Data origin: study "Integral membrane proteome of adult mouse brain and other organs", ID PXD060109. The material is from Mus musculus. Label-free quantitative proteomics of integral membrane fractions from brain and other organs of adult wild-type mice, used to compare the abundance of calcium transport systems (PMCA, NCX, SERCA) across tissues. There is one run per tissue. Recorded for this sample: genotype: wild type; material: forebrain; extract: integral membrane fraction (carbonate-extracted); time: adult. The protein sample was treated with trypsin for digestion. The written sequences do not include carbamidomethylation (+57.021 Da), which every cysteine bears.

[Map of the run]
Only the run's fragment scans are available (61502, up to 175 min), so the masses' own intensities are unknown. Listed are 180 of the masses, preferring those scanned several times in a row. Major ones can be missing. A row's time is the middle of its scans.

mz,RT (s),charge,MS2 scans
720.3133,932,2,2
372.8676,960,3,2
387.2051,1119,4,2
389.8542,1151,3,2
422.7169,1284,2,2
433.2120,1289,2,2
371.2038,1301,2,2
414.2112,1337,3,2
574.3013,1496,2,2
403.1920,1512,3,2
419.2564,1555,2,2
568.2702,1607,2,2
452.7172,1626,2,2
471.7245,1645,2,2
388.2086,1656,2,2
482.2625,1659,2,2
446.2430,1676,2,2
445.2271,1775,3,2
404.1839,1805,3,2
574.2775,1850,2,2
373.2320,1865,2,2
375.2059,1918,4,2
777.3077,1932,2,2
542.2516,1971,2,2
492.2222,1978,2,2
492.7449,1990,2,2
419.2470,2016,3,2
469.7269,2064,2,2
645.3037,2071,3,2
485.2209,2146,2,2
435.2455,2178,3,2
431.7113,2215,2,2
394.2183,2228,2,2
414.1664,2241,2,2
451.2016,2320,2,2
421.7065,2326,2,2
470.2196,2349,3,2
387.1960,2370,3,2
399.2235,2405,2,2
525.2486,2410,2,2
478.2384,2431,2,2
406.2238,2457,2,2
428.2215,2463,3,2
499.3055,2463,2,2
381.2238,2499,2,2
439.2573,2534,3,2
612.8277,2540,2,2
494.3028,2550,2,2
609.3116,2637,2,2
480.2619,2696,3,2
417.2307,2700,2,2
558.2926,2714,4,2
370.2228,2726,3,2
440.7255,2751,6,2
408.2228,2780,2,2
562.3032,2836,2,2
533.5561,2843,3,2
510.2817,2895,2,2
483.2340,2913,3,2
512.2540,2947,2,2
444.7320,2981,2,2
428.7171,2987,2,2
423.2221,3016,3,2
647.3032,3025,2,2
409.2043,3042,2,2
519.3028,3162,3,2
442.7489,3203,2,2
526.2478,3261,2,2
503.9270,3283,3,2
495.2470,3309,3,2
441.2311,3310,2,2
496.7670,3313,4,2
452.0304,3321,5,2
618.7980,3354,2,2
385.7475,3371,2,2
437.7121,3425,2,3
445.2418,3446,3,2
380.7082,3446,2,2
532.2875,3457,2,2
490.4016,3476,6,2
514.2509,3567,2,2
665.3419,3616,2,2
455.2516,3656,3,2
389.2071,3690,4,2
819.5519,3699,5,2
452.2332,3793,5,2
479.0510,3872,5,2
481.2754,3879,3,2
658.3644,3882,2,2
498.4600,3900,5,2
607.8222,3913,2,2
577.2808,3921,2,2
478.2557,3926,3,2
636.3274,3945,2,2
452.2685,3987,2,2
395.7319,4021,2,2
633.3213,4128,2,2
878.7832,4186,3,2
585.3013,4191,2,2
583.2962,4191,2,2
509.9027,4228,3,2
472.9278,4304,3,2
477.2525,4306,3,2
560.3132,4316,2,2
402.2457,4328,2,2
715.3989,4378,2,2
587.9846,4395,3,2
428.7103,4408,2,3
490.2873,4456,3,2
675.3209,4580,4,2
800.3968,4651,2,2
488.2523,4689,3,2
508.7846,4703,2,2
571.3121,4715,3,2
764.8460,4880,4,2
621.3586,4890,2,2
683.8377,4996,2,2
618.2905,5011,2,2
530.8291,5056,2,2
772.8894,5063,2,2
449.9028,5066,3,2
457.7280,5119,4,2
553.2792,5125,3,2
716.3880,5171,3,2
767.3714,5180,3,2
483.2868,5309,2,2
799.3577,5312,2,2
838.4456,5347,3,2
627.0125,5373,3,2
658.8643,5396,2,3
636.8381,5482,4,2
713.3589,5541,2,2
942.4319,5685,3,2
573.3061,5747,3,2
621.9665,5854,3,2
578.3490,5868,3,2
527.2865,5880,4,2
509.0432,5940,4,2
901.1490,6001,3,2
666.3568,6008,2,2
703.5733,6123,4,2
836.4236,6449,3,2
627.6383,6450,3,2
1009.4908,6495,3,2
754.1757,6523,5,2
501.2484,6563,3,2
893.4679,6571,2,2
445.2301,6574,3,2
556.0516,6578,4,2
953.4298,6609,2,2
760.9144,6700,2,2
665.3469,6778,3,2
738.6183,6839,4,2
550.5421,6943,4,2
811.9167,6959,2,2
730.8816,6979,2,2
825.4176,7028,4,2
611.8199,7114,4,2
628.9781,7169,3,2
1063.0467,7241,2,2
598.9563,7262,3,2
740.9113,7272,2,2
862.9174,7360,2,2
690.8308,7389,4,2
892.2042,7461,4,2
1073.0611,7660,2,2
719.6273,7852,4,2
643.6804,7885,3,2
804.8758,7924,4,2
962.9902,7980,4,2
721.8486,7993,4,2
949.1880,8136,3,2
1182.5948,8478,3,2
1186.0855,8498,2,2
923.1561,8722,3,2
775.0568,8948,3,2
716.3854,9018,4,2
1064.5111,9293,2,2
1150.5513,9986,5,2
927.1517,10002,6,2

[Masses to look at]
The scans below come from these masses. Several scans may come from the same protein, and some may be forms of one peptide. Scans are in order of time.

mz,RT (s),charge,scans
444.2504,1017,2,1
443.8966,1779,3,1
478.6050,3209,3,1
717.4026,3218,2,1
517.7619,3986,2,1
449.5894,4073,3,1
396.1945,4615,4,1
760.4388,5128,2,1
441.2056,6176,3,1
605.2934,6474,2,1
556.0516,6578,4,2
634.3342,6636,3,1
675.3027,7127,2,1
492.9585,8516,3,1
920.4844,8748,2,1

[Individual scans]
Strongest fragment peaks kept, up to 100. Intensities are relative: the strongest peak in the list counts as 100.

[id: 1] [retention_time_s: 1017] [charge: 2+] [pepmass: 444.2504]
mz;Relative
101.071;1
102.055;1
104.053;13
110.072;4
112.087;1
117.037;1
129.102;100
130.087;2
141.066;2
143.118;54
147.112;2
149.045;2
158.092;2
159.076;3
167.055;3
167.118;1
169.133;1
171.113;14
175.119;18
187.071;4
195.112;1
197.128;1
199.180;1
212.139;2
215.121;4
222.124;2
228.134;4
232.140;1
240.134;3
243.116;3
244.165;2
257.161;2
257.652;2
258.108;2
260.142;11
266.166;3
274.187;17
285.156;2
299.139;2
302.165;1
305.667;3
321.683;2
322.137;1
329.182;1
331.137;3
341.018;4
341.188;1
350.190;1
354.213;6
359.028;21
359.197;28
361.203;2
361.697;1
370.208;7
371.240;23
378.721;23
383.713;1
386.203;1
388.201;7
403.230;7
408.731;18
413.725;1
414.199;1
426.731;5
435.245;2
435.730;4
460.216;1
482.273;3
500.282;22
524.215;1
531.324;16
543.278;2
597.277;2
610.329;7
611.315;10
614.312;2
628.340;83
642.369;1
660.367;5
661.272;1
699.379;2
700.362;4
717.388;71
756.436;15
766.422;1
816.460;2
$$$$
Best candidate: AVGEKEVR (99%)
Protein: NADH dehydrogenase [ubiquinone] 1 alpha subcomplex subunit 9, mitochondrial (Ndufa9, Q9DC69)
Identified fragments: 102.055 is immonium E | 112.087 is immonium R-NH3 | 143.118 is a2 | 158.092 is y1-NH3 | 171.113 is b2 | 175.119 is y1 | 228.134 is b3 | 257.161 is y2-NH3 | 257.652 is y4-NH3 2+ | 266.166 is y4 2+ | 274.187 is y2 | 321.683 is y5-H2O 2+ | 350.190 is y6-H2O 2+ | 359.197 is y6 2+ | 386.203 is y3-NH3 | 403.230 is y3 | 408.731 is y7 2+ | 435.245 is precursor-H2O 2+ | 531.324 is y4 | 614.312 is b6 | 660.367 is y5 | 699.379 is y6-H2O | 700.362 is y6-NH3 | 717.388 is y6 | 816.460 is y7

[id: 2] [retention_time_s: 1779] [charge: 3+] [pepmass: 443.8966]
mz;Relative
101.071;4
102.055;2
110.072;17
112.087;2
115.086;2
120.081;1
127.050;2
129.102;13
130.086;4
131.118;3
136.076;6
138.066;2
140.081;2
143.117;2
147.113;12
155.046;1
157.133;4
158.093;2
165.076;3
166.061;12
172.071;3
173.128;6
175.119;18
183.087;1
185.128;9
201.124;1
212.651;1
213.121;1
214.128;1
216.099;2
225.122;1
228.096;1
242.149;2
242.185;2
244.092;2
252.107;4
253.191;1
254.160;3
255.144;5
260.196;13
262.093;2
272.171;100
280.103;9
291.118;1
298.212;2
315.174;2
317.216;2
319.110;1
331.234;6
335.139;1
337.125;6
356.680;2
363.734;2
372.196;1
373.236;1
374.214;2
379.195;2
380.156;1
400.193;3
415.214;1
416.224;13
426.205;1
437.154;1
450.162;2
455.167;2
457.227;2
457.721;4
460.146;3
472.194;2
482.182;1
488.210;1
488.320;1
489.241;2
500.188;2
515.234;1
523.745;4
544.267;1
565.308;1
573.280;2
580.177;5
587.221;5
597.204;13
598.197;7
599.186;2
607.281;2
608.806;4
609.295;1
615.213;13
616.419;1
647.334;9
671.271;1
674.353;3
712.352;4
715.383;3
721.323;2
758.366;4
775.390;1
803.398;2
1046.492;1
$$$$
Best candidate: IAVDQEGKDQAR (90%)
Protein: Ras and Rab interactor 1 (Rin1, Q921Q7)
Identified fragments: 101.071 is immonium Q | 102.055 is immonium E | 112.087 is immonium R-NH3 | 157.133 is a2 | 158.093 is y1-NH3 | 175.119 is y1 | 185.128 is b2 | 374.214 is y3 | 457.227 is y8-H2O 2+ | 457.721 is y8-NH3 2+ | 489.241 is y4 | 515.234 is y9-NH3 2+ | 523.745 is y9 2+ | 573.280 is y10 2+ | 674.353 is y6 | 803.398 is y7 | 1046.492 is y9

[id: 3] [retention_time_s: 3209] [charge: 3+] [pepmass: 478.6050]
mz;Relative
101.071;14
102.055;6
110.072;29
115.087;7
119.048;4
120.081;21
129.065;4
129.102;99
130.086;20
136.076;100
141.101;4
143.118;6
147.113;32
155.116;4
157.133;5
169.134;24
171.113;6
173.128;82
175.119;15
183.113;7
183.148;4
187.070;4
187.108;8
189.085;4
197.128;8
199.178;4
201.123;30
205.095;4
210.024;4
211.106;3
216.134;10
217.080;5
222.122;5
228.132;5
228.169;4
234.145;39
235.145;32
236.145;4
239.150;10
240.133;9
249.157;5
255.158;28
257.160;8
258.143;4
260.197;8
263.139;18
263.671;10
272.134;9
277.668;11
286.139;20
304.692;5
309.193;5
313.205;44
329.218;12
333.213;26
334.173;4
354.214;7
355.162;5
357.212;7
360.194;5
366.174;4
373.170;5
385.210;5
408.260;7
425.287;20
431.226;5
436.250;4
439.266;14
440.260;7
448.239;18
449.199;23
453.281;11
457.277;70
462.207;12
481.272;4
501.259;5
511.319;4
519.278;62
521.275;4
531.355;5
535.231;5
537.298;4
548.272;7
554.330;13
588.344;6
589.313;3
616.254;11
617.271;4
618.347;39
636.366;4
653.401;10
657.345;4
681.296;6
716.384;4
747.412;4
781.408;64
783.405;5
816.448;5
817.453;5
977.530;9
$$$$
Best candidate: TVKQPVYVADVSK (99%)
Protein: NADH dehydrogenase [ubiquinone] 1 alpha subcomplex subunit 9, mitochondrial (Ndufa9, Q9DC69)
Identified fragments: 101.071 is immonium Q | 129.102 is y1-H2O | 130.086 is y1-NH3 | 136.076 is immonium Y | 143.118 is VA-CO internal | 147.113 is y1 | 169.134 is PV-CO internal | 171.113 is VA internal | 173.128 is a2 | 183.113 is b2-H2O | 187.070 is AD internal | 187.108 is VS internal | 197.128 is PV internal | 201.123 is b2 | 216.134 is y2-H2O | 228.169 is VK internal | 234.145 is y2 | 235.145 is VY-CO internal | 236.145 is VY-CO internal 13C | 257.160 is KQ internal | 263.139 is VY internal | 277.668 is b5 2+ | 286.139 is VAD internal | 329.218 is b3 | 333.213 is y3 | 334.173 is YVA internal | 354.214 is KQP internal | 360.194 is PVY internal | 373.170 is ADVS internal | 385.210 is VADV internal | 439.266 is b4-H2O | 448.239 is y4 | 453.281 is VKQP internal | 457.277 is b4 | 519.278 is y5 | 537.298 is b5-NH3 | 554.330 is b5 | 618.347 is y6 | 636.366 is b6-NH3 | 653.401 is b6 | 781.408 is y7 | 977.530 is y9

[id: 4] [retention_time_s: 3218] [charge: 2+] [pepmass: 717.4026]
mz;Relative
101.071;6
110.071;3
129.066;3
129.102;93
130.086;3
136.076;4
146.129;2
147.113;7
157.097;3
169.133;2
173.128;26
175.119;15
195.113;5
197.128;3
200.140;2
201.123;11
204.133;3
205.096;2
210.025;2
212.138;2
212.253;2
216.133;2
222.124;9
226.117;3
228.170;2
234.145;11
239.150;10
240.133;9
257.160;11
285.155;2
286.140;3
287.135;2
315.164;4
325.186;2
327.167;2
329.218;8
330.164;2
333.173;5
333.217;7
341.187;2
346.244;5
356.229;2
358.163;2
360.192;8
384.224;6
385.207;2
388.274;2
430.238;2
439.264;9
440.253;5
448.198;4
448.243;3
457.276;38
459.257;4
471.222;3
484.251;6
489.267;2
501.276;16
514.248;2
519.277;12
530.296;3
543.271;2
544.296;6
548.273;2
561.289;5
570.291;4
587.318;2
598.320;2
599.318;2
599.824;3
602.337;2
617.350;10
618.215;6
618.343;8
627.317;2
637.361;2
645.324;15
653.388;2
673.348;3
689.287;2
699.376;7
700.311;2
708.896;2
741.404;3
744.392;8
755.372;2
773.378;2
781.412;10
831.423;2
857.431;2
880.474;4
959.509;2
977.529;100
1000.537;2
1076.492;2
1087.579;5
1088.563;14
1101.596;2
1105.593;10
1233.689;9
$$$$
Same neutral mass as scan 3, in a different charge state and at about the same time. The peaks in common include scan 3's y1, y2, y3, y4, y5, y6, y7 and y9.
Best candidate: TVKQPVYVADVSK (99%)
Protein: NADH dehydrogenase [ubiquinone] 1 alpha subcomplex subunit 9, mitochondrial (Ndufa9, Q9DC69)
Identified fragments: 101.071 is immonium Q | 129.102 is y1-H2O | 130.086 is y1-NH3 | 136.076 is immonium Y | 147.113 is y1 | 169.133 is PV-CO internal | 173.128 is a2 | 197.128 is PV internal | 201.123 is b2 | 216.133 is y2-H2O | 226.117 is QP internal | 228.170 is VK internal | 234.145 is y2 | 257.160 is KQ internal | 286.140 is VAD internal | 325.186 is QPV internal | 329.218 is b3 | 333.217 is y3 | 356.229 is VKQ internal | 360.192 is PVY internal | 385.207 is VADV internal | 430.238 is y4-H2O | 439.264 is b4-H2O | 440.253 is b4-NH3 | 448.243 is y4 | 457.276 is b4 | 459.257 is PVYV internal | 489.267 is y9 2+ | 501.276 is y5-H2O | 519.277 is y5 | 530.296 is PVYVA internal | 544.296 is y10-H2O 2+ | 617.350 is y11 2+ | 618.343 is y6 | 645.324 is PVYVAD internal | 653.388 is b6 | 708.896 is precursor-NH3 2+ | 781.412 is y7 | 880.474 is y8 | 959.509 is y9-H2O | 977.529 is y9 | 1087.579 is y10-H2O | 1088.563 is y10-NH3 | 1101.596 is b10 | 1105.593 is y10 | 1233.689 is y11

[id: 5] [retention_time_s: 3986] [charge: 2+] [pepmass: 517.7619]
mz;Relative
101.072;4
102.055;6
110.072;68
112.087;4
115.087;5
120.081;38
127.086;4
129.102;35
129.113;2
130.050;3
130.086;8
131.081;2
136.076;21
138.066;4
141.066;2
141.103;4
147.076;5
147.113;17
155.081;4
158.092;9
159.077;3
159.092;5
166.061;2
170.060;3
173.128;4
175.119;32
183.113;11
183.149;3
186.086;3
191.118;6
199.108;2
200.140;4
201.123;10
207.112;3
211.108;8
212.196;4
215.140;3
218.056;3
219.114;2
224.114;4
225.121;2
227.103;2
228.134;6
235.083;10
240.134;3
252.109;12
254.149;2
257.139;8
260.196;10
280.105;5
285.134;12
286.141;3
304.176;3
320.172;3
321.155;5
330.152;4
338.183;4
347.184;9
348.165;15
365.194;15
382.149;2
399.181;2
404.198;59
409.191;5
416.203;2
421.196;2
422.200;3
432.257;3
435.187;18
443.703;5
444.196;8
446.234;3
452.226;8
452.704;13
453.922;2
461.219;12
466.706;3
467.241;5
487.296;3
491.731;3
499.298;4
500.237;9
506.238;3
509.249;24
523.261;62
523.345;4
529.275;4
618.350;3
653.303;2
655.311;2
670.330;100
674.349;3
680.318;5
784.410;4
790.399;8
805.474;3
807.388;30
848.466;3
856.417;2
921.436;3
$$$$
Best candidate: LNHFANYR (99%)
Protein: NADH dehydrogenase [ubiquinone] 1 alpha subcomplex subunit 9, mitochondrial (Ndufa9, Q9DC69)
Identified fragments: 110.072 is immonium H | 112.087 is immonium R-NH3 | 120.081 is immonium F | 129.113 is immonium R | 136.076 is immonium Y | 158.092 is y1-NH3 | 175.119 is y1 | 186.086 is AN internal | 191.118 is FA-CO internal | 200.140 is a2 | 211.108 is b2-NH3 | 219.114 is FA internal | 224.114 is NH-CO internal | 228.134 is b2 | 252.109 is NH internal | 257.139 is HF-CO internal | 285.134 is HF internal | 320.172 is y2-H2O | 321.155 is y2-NH3 | 338.183 is y2 | 347.184 is b3-H2O | 348.165 is b3-NH3 | 365.194 is b3 | 399.181 is NHF internal | 404.198 is y6 2+ | 452.226 is y3 | 452.704 is y7-NH3 2+ | 461.219 is y7 2+ | 506.238 is y4-NH3 | 509.249 is precursor-NH3 2+ | 523.261 is y4 | 653.303 is y5-NH3 | 670.330 is y5 | 680.318 is b6-NH3 | 807.388 is y6 | 921.436 is y7

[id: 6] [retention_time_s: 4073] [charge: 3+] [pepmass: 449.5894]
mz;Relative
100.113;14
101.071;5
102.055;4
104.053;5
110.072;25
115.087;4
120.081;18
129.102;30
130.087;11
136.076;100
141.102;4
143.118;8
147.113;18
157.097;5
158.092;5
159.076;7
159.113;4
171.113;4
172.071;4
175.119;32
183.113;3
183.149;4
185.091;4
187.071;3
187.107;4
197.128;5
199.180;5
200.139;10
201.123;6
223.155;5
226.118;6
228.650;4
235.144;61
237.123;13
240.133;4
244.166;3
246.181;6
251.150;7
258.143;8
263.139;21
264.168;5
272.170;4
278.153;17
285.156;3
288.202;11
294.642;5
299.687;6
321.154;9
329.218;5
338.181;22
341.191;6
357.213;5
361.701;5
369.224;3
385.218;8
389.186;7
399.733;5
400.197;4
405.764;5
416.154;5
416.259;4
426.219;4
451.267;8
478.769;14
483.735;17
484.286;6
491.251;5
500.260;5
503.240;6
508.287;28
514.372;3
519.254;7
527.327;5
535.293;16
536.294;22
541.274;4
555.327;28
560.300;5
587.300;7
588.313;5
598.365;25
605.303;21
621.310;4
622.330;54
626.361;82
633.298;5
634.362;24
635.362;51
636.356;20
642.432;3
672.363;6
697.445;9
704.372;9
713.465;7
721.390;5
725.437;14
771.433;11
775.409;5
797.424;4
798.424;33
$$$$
Best candidate: LRDVAAVNGLYR (99%)
Protein: ER membrane protein complex subunit 10 (Emc10, Q3TAS6)
Identified fragments: 136.076 is immonium Y | 158.092 is y1-NH3 | 175.119 is y1 | 285.156 is AVN internal | 321.154 is y2-NH3 | 338.181 is y2 | 385.218 is b3 | 451.267 is y3 | 484.286 is b4 | 508.287 is y4 | 527.327 is a5 | 555.327 is b5 | 598.365 is a6 | 605.303 is y5-NH3 | 622.330 is y5 | 626.361 is b6 | 704.372 is y6-NH3 | 775.409 is y7-NH3

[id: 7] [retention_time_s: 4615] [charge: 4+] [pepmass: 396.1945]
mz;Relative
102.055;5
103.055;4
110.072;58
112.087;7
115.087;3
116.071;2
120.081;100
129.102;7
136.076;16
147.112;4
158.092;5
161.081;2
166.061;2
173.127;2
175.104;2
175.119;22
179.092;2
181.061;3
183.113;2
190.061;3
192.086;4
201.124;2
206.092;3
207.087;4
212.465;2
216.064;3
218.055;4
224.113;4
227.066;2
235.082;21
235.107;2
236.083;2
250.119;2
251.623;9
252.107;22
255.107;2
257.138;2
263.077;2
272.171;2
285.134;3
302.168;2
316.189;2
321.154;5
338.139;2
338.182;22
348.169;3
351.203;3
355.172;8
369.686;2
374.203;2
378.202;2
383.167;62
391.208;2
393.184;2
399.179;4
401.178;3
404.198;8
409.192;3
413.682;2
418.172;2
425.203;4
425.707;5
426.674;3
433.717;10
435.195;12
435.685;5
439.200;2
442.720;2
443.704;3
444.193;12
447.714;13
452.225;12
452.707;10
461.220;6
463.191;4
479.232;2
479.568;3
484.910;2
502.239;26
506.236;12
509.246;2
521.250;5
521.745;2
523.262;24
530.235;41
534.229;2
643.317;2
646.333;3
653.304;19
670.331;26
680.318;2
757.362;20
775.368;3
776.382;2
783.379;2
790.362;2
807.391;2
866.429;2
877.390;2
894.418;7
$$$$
Relative to scan 5, this peptide measures about 547.24 Da heavier. The peaks in common include scan 5's y1, y2, y3, y4, y5, y6, y6 2+ and y7 2+. Moved by the same mass: that scan's b2 to 775.368 (b6 here).
Best candidate: EDRFLNHFANYR (99%)
Protein: NADH dehydrogenase [ubiquinone] 1 alpha subcomplex subunit 9, mitochondrial (Ndufa9, Q9DC69)
Identified fragments: 102.055 is a1 | 110.072 is immonium H | 112.087 is immonium R-NH3 | 120.081 is immonium F | 136.076 is immonium Y | 158.092 is y1-NH3 | 161.081 is y2-NH3 2+ | 175.119 is y1 | 192.086 is b3-H2O 2+ | 224.113 is NH-CO internal | 227.066 is b2-H2O | 252.107 is NH internal | 257.138 is HF-CO internal | 285.134 is HF internal | 321.154 is y2-NH3 | 338.182 is y2 | 383.167 is b3-H2O | 399.179 is NHF internal | 401.178 is b3 | 404.198 is y6 2+ | 435.195 is y3-NH3 | 447.714 is b7-H2O 2+ | 452.225 is y3 | 452.707 is y7-NH3 2+ | 461.220 is y7 2+ | 484.910 is y11 3+ | 506.236 is y4-NH3 | 509.246 is y8-NH3 2+ | 521.250 is b8-H2O 2+ | 521.745 is b8-NH3 2+ | 523.262 is y4 | 530.235 is b4-H2O | 643.317 is b5-H2O | 653.304 is y5-NH3 | 670.331 is y5 | 757.362 is b6-H2O | 775.368 is b6 | 790.362 is y6-NH3 | 807.391 is y6 | 894.418 is b7-H2O

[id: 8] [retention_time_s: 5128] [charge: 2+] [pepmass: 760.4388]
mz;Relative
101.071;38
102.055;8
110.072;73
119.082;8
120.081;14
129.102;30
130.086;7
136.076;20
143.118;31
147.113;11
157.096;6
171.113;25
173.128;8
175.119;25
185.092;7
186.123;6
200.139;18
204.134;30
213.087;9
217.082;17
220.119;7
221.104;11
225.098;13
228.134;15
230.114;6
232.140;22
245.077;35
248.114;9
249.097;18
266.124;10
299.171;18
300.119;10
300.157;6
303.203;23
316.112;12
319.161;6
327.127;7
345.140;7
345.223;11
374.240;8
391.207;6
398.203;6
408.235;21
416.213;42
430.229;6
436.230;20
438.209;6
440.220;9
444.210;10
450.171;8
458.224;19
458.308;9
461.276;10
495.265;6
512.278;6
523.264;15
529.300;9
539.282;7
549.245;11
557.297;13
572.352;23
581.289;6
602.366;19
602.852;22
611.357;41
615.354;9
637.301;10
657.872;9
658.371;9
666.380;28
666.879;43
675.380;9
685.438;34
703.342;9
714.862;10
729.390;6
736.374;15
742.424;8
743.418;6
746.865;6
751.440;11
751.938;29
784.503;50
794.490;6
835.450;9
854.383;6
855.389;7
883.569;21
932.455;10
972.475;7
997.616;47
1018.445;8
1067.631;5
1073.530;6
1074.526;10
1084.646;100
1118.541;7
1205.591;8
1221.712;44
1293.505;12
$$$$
Best candidate: AVQHSNVVINLIGR (99%)
Protein: NADH dehydrogenase [ubiquinone] 1 alpha subcomplex subunit 9, mitochondrial (Ndufa9, Q9DC69)
Identified fragments: 101.071 is immonium Q | 110.072 is immonium H | 143.118 is a2 | 171.113 is b2 | 175.119 is y1 | 200.139 is VQ-CO internal | 225.098 is HS internal | 228.134 is VQ internal | 232.140 is y2 | 266.124 is QH internal | 299.171 is b3 | 345.223 is y3 | 408.235 is a4 | 436.230 is b4 | 438.209 is HSNV internal | 458.308 is y4 | 495.265 is a5 | 523.264 is b5 | 572.352 is y5 | 611.357 is y11 2+ | 637.301 is b6 | 666.380 is y12-H2O 2+ | 666.879 is y12-NH3 2+ | 675.380 is y12 2+ | 685.438 is y6 | 736.374 is b7 | 751.440 is precursor-H2O 2+ | 784.503 is y7 | 835.450 is b8 | 883.569 is y8 | 997.616 is y9 | 1067.631 is y10-NH3 | 1084.646 is y10 | 1221.712 is y11

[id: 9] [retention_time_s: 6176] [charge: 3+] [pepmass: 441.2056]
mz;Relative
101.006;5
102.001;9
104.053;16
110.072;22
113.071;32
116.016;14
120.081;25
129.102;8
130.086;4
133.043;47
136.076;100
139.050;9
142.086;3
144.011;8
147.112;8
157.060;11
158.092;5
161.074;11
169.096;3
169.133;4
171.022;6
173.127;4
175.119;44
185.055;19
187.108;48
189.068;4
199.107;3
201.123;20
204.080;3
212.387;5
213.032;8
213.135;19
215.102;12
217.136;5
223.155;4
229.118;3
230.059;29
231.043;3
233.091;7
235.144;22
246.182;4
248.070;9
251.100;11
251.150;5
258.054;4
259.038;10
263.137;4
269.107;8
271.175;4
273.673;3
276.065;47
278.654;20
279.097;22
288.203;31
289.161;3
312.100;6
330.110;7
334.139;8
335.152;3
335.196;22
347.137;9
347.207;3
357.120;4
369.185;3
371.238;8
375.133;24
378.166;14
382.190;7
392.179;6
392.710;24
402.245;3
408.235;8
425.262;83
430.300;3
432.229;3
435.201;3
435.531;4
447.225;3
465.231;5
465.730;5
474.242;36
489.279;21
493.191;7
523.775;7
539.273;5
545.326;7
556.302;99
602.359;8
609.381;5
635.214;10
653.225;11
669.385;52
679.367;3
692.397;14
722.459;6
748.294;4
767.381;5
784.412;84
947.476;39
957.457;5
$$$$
Best candidate: CDVYDIMHLR (99%)
Protein: NADH dehydrogenase [ubiquinone] 1 alpha subcomplex subunit 9, mitochondrial (Ndufa9, Q9DC69)
Identified fragments: 104.053 is immonium M | 110.072 is immonium H | 133.043 is a1 | 136.076 is immonium Y | 158.092 is y1-NH3 | 175.119 is y1 | 187.108 is DV-CO internal | 201.123 is DI-CO internal | 213.135 is y3 2+ | 215.102 is DV internal | 223.155 is HL-CO internal | 229.118 is DI internal | 235.144 is VY-CO internal | 248.070 is a2 | 251.100 is YD-CO internal | 251.150 is HL internal | 258.054 is b2-H2O | 263.137 is VY internal | 269.107 is MH internal | 271.175 is y2-NH3 | 276.065 is b2 | 278.654 is y4 2+ | 279.097 is YD internal | 288.203 is y2 | 335.196 is y5 2+ | 347.137 is a3 | 357.120 is b3-H2O | 375.133 is b3 | 378.166 is DVY internal | 382.190 is IMH internal | 392.179 is YDI internal | 392.710 is y6 2+ | 408.235 is y3-NH3 | 425.262 is y3 | 435.201 is precursor-H2O 3+ | 435.531 is precursor-NH3 3+ | 465.231 is y7-H2O 2+ | 465.730 is y7-NH3 2+ | 474.242 is y7 2+ | 493.191 is DVYD internal | 523.775 is y8 2+ | 539.273 is y4-NH3 | 556.302 is y4 | 635.214 is b5-H2O | 653.225 is b5 | 669.385 is y5 | 748.294 is b6-H2O | 767.381 is y6-NH3 | 784.412 is y6 | 947.476 is y7

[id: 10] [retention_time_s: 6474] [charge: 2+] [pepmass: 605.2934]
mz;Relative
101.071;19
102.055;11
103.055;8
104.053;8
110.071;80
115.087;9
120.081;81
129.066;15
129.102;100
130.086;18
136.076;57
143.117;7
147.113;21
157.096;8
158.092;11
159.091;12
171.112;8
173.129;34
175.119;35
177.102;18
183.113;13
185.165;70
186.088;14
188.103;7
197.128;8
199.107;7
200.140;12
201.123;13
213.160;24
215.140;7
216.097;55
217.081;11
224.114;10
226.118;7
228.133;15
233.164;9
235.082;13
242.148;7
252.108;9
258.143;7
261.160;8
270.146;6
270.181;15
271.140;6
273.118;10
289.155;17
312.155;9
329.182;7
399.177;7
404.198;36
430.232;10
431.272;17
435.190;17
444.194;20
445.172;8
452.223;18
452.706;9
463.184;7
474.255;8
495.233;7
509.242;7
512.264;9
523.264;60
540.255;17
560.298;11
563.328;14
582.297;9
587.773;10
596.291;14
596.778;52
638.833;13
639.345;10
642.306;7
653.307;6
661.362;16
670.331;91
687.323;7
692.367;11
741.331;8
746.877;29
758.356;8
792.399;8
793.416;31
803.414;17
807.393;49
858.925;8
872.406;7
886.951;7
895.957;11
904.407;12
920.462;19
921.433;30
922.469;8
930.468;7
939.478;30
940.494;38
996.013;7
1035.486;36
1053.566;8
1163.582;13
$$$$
Against scan 5, this peptide measures about 175.06 Da heavier. The peaks in common include that scan's y1, y3, y4, y5, y6, y6 2+ and y7. Shifted by that mass: that scan's b3 to 540.255 (b4 here).
Best candidate: (fo)-FLNHFANYR (80%)
Protein: NADH dehydrogenase [ubiquinone] 1 alpha subcomplex subunit 9, mitochondrial (Ndufa9, Q9DC69), if the peptide is right
Identified fragments: 110.071 is immonium H | 120.081 is immonium F | 136.076 is immonium Y | 158.092 is y1-NH3 | 175.119 is y1 | 186.088 is AN internal | 200.140 is LN-CO internal | 224.114 is NH-CO internal | 228.133 is LN internal | 252.108 is NH internal | 261.160 is a2 | 271.140 is b2-H2O | 289.155 is b2 | 399.177 is NHF internal | 404.198 is y6 2+ | 452.223 is y3 | 452.706 is y7-NH3 2+ | 512.264 is a4 | 523.264 is y4 | 540.255 is b4 | 596.291 is precursor-H2O 2+ | 596.778 is precursor-NH3 2+ | 653.307 is y5-NH3 | 670.331 is y5 | 687.323 is b5 | 741.331 is b6-NH3 | 758.356 is b6 | 807.393 is y6 | 872.406 is b7 | 904.407 is y7-NH3 | 921.433 is y7

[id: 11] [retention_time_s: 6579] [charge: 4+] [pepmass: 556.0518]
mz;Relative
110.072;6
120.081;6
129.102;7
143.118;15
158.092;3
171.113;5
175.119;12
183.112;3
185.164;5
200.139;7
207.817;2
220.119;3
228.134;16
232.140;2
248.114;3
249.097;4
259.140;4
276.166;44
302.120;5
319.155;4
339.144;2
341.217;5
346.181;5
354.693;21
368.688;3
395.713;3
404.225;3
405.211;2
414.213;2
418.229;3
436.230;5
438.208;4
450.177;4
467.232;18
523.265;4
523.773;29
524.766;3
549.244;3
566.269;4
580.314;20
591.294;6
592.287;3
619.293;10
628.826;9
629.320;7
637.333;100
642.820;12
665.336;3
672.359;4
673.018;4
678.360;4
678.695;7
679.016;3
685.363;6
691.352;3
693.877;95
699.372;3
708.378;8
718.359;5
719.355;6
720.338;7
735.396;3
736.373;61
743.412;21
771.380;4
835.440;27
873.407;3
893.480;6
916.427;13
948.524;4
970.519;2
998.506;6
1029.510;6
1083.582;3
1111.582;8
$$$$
Against scan 8, this peptide measures about 701.32 Da heavier. The peaks in common include scan 8's b2, b4, b5, b7, b8 and y1.
Best candidate: AVQHSNVVINLIGREWETR (99%)
Protein: NADH dehydrogenase [ubiquinone] 1 alpha subcomplex subunit 9, mitochondrial (Ndufa9, Q9DC69)
Identified fragments: 110.072 is immonium H | 143.118 is a2 | 158.092 is y1-NH3 | 171.113 is b2 | 175.119 is y1 | 200.139 is VQ-CO internal | 228.134 is VQ internal | 259.140 is y2-NH3 | 276.166 is y2 | 319.155 is b6 2+ | 341.217 is INL internal | 368.688 is b7 2+ | 405.211 is y3 | 418.229 is b8 2+ | 436.230 is b4 | 438.208 is HSNV internal | 467.232 is y7 2+ | 523.265 is b5 | 523.773 is y8 2+ | 580.314 is y9 2+ | 591.294 is y4 | 619.293 is b6-H2O | 628.826 is y10-NH3 2+ | 637.333 is y10 2+ | 685.363 is y11-NH3 2+ | 693.877 is y11 2+ | 708.378 is a7 | 718.359 is b7-H2O | 720.338 is y5 | 736.373 is b7 | 743.412 is y12 2+ | 835.440 is b8 | 893.480 is y15 2+ | 916.427 is y7-NH3 | 948.524 is b9 | 1029.510 is y8-NH3

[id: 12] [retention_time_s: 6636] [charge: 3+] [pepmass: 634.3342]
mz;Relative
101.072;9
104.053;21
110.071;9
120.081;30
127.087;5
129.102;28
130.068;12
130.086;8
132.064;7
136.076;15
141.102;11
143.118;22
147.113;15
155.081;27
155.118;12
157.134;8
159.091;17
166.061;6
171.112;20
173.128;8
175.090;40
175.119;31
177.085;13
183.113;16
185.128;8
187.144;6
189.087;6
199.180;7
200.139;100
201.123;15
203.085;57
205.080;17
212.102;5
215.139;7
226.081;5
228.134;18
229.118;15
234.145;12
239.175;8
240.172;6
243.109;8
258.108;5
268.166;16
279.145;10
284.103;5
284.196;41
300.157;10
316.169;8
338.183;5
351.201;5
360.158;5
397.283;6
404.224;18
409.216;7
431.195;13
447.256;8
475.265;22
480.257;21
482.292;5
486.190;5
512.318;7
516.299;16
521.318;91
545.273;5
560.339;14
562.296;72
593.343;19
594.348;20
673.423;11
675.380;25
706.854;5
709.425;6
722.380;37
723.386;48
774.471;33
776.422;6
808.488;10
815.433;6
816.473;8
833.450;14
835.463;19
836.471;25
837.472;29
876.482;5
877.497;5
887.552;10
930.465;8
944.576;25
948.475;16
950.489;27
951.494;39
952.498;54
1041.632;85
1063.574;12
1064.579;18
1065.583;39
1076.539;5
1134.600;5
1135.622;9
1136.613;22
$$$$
Best candidate: GLLLWNQQDGTLSATQR (99%)
Protein: ER membrane protein complex subunit 10 (Emc10, Q3TAS6)
Identified fragments: 101.072 is immonium Q | 143.118 is a2 | 159.091 is immonium W | 171.112 is b2 | 175.119 is y1 | 284.196 is b3 | 397.283 is b4 | 404.224 is y3 | 475.265 is y4 | 545.273 is y5-NH3 | 562.296 is y5 | 675.380 is y6 | 776.422 is y7 | 815.433 is y8-H2O | 833.450 is y8 | 930.465 is y9-H2O | 948.475 is y9 | 1076.539 is y10
Apparently also in the isolation window: NIPGITLLNVSK, 2+, precursor 634.88. Ions: 147.113 is y1 | 228.134 is b2 | 234.145 is y2 | 447.256 is y4 | 560.339 is y5 | 673.423 is y6 | 709.425 is b7 | 774.471 is y7 | 887.552 is y8 | 944.576 is y9 | 1041.632 is y10

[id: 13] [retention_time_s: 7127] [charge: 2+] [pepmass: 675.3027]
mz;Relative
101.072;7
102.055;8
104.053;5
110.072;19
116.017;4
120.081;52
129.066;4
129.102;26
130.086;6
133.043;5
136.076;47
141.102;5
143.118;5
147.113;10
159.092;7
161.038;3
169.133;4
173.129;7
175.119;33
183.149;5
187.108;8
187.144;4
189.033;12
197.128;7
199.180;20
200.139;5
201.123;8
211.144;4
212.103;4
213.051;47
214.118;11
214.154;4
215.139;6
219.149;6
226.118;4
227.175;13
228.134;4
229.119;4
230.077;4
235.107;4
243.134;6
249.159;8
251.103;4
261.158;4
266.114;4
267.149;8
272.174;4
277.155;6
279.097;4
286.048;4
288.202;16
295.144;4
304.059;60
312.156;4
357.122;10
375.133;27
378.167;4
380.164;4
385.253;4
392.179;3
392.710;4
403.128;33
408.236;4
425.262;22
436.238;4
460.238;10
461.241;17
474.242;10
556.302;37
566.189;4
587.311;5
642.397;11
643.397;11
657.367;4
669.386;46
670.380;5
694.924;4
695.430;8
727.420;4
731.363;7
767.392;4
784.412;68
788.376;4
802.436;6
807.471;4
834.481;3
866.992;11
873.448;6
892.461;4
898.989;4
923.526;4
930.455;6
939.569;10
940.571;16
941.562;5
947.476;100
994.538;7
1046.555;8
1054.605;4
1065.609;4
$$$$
Against scan 9, this peptide measures about 28.00 Da heavier. Shared peaks include scan 9's y2, y3, y4, y5, y6, y6 2+, y7 and y7 2+. Shifted by that mass: scan 9's b2 to 304.059, b3 to 403.128.
Best candidate: (fo)-CDVYDIMHLR (90%)
Protein: NADH dehydrogenase [ubiquinone] 1 alpha subcomplex subunit 9, mitochondrial (Ndufa9, Q9DC69)
Identified fragments: 104.053 is immonium M | 110.072 is immonium H | 133.043 is immonium C(cam) | 136.076 is immonium Y | 161.038 is a1 | 175.119 is y1 | 189.033 is b1 | 201.123 is DI-CO internal | 229.119 is DI internal | 251.103 is YD-CO internal | 279.097 is YD internal | 286.048 is b2-H2O | 288.202 is y2 | 304.059 is b2 | 375.133 is a3 | 378.167 is DVY internal | 392.179 is YDI internal | 392.710 is y6 2+ | 403.128 is b3 | 408.236 is y3-NH3 | 425.262 is y3 | 474.242 is y7 2+ | 556.302 is y4 | 566.189 is b4 | 669.386 is y5 | 767.392 is y6-NH3 | 784.412 is y6 | 930.455 is y7-NH3 | 947.476 is y7

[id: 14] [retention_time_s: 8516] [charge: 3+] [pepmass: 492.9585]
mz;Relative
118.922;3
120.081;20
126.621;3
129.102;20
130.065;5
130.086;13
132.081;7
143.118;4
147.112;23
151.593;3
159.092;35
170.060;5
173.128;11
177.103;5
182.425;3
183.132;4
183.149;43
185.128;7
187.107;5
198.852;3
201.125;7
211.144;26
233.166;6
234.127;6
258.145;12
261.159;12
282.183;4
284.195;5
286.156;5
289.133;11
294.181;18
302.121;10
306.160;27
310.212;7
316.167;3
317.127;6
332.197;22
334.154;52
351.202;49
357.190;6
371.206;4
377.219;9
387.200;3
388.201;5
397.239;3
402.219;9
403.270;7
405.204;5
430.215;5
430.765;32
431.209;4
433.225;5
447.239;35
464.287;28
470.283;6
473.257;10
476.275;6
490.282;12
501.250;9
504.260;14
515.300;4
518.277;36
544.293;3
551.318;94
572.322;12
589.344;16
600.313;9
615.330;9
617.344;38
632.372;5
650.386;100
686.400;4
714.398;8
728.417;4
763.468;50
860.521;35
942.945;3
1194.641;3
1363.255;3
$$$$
Best candidate: WFLAVPLVSLGFK (99%)
Protein: NADH dehydrogenase [ubiquinone] 1 alpha subcomplex subunit 9, mitochondrial (Ndufa9, Q9DC69)
Identified fragments: 120.081 is immonium F | 129.102 is y1-H2O | 130.086 is y1-NH3 | 147.112 is y1 | 159.092 is immonium W | 173.128 is SL-CO internal | 183.149 is PL-CO internal | 185.128 is LA internal | 187.107 is VS internal | 201.125 is SL internal | 211.144 is PL internal | 233.166 is FL-CO internal | 258.145 is SLG internal | 261.159 is FL internal | 284.195 is LAV internal | 294.181 is y2 | 306.160 is a2 | 310.212 is VPL internal | 332.197 is FLA internal | 334.154 is b2 | 351.202 is y3 | 430.765 is y8 2+ | 447.239 is b3 | 464.287 is y4 | 490.282 is a4 | 518.277 is b4 | 551.318 is y5 | 617.344 is b5 | 632.372 is y6-H2O | 650.386 is y6 | 686.400 is a6 | 714.398 is b6 | 763.468 is y7 | 860.521 is y8

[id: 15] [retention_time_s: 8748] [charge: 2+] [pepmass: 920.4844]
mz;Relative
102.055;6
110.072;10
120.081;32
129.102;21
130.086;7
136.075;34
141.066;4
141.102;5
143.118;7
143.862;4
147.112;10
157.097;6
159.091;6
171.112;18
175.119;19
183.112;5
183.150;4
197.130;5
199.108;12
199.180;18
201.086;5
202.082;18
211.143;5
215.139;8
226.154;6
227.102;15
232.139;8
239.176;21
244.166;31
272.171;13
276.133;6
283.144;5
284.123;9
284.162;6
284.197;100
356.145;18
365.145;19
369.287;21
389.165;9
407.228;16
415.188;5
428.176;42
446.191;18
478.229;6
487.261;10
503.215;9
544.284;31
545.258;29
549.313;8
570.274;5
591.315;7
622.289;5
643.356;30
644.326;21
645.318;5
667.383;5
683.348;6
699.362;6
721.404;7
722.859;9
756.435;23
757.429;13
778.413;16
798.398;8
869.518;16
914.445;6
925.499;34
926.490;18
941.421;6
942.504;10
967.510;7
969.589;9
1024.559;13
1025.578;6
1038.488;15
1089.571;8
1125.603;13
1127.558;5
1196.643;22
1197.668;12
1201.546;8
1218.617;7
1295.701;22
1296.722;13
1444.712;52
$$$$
Best candidate: (fo)-SSVSGVVATVFGATGFLGR (80%)
Protein: NADH dehydrogenase [ubiquinone] 1 alpha subcomplex subunit 9, mitochondrial (Ndufa9, Q9DC69), if the peptide is right
Identified fragments: 120.081 is immonium F | 175.119 is y1 | 232.139 is y2 | 276.133 is FGA internal | 284.123 is b3-H2O | 389.165 is b4 | 428.176 is b5-H2O | 446.191 is b5 | 545.258 is b6 | 549.313 is y5 | 644.326 is b7 | 721.404 is y7 | 778.413 is y8 | 798.398 is b9-H2O | 925.499 is y9 | 1024.559 is y10 | 1125.603 is y11 | 1196.643 is y12 | 1295.701 is y13

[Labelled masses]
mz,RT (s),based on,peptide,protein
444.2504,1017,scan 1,AVGEKEVR,Ndufa9
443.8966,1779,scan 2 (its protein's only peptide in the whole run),IAVDQEGKDQAR,Rin1 (rests on one peptide)
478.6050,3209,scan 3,TVKQPVYVADVSK,Ndufa9
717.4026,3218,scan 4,TVKQPVYVADVSK,Ndufa9
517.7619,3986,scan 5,LNHFANYR,Ndufa9
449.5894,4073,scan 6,LRDVAAVNGLYR,Emc10
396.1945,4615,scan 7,EDRFLNHFANYR,Ndufa9
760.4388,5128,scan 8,AVQHSNVVINLIGR,Ndufa9
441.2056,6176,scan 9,CDVYDIMHLR,Ndufa9
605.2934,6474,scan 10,(fo)-FLNHFANYR (uncertain),"Ndufa9, if the peptide is right"
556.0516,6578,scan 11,AVQHSNVVINLIGREWETR,Ndufa9
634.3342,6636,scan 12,GLLLWNQQDGTLSATQR,Emc10
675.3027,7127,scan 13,(fo)-CDVYDIMHLR,Ndufa9
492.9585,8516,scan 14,WFLAVPLVSLGFK,Ndufa9
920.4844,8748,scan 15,(fo)-SSVSGVVATVFGATGFLGR (uncertain),"Ndufa9, if the peptide is right"

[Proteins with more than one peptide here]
- Scans 1, 3, 4, 5, 7, 8, 9, 11, 13 and 14: 8 peptides of NADH dehydrogenase [ubiquinone] 1 alpha subcomplex subunit 9, mitochondrial (Ndufa9, Q9DC69). These scans cover residues 86-95, 119-137, 185-192 and 210-247 of its 377 residues. Scans 10 and 15 may belong here too.
- Scans 6 and 12: 2 peptides of ER membrane protein complex subunit 10 (Emc10, Q3TAS6). These scans cover residues 72-88 and 98-109 of its 258 residues.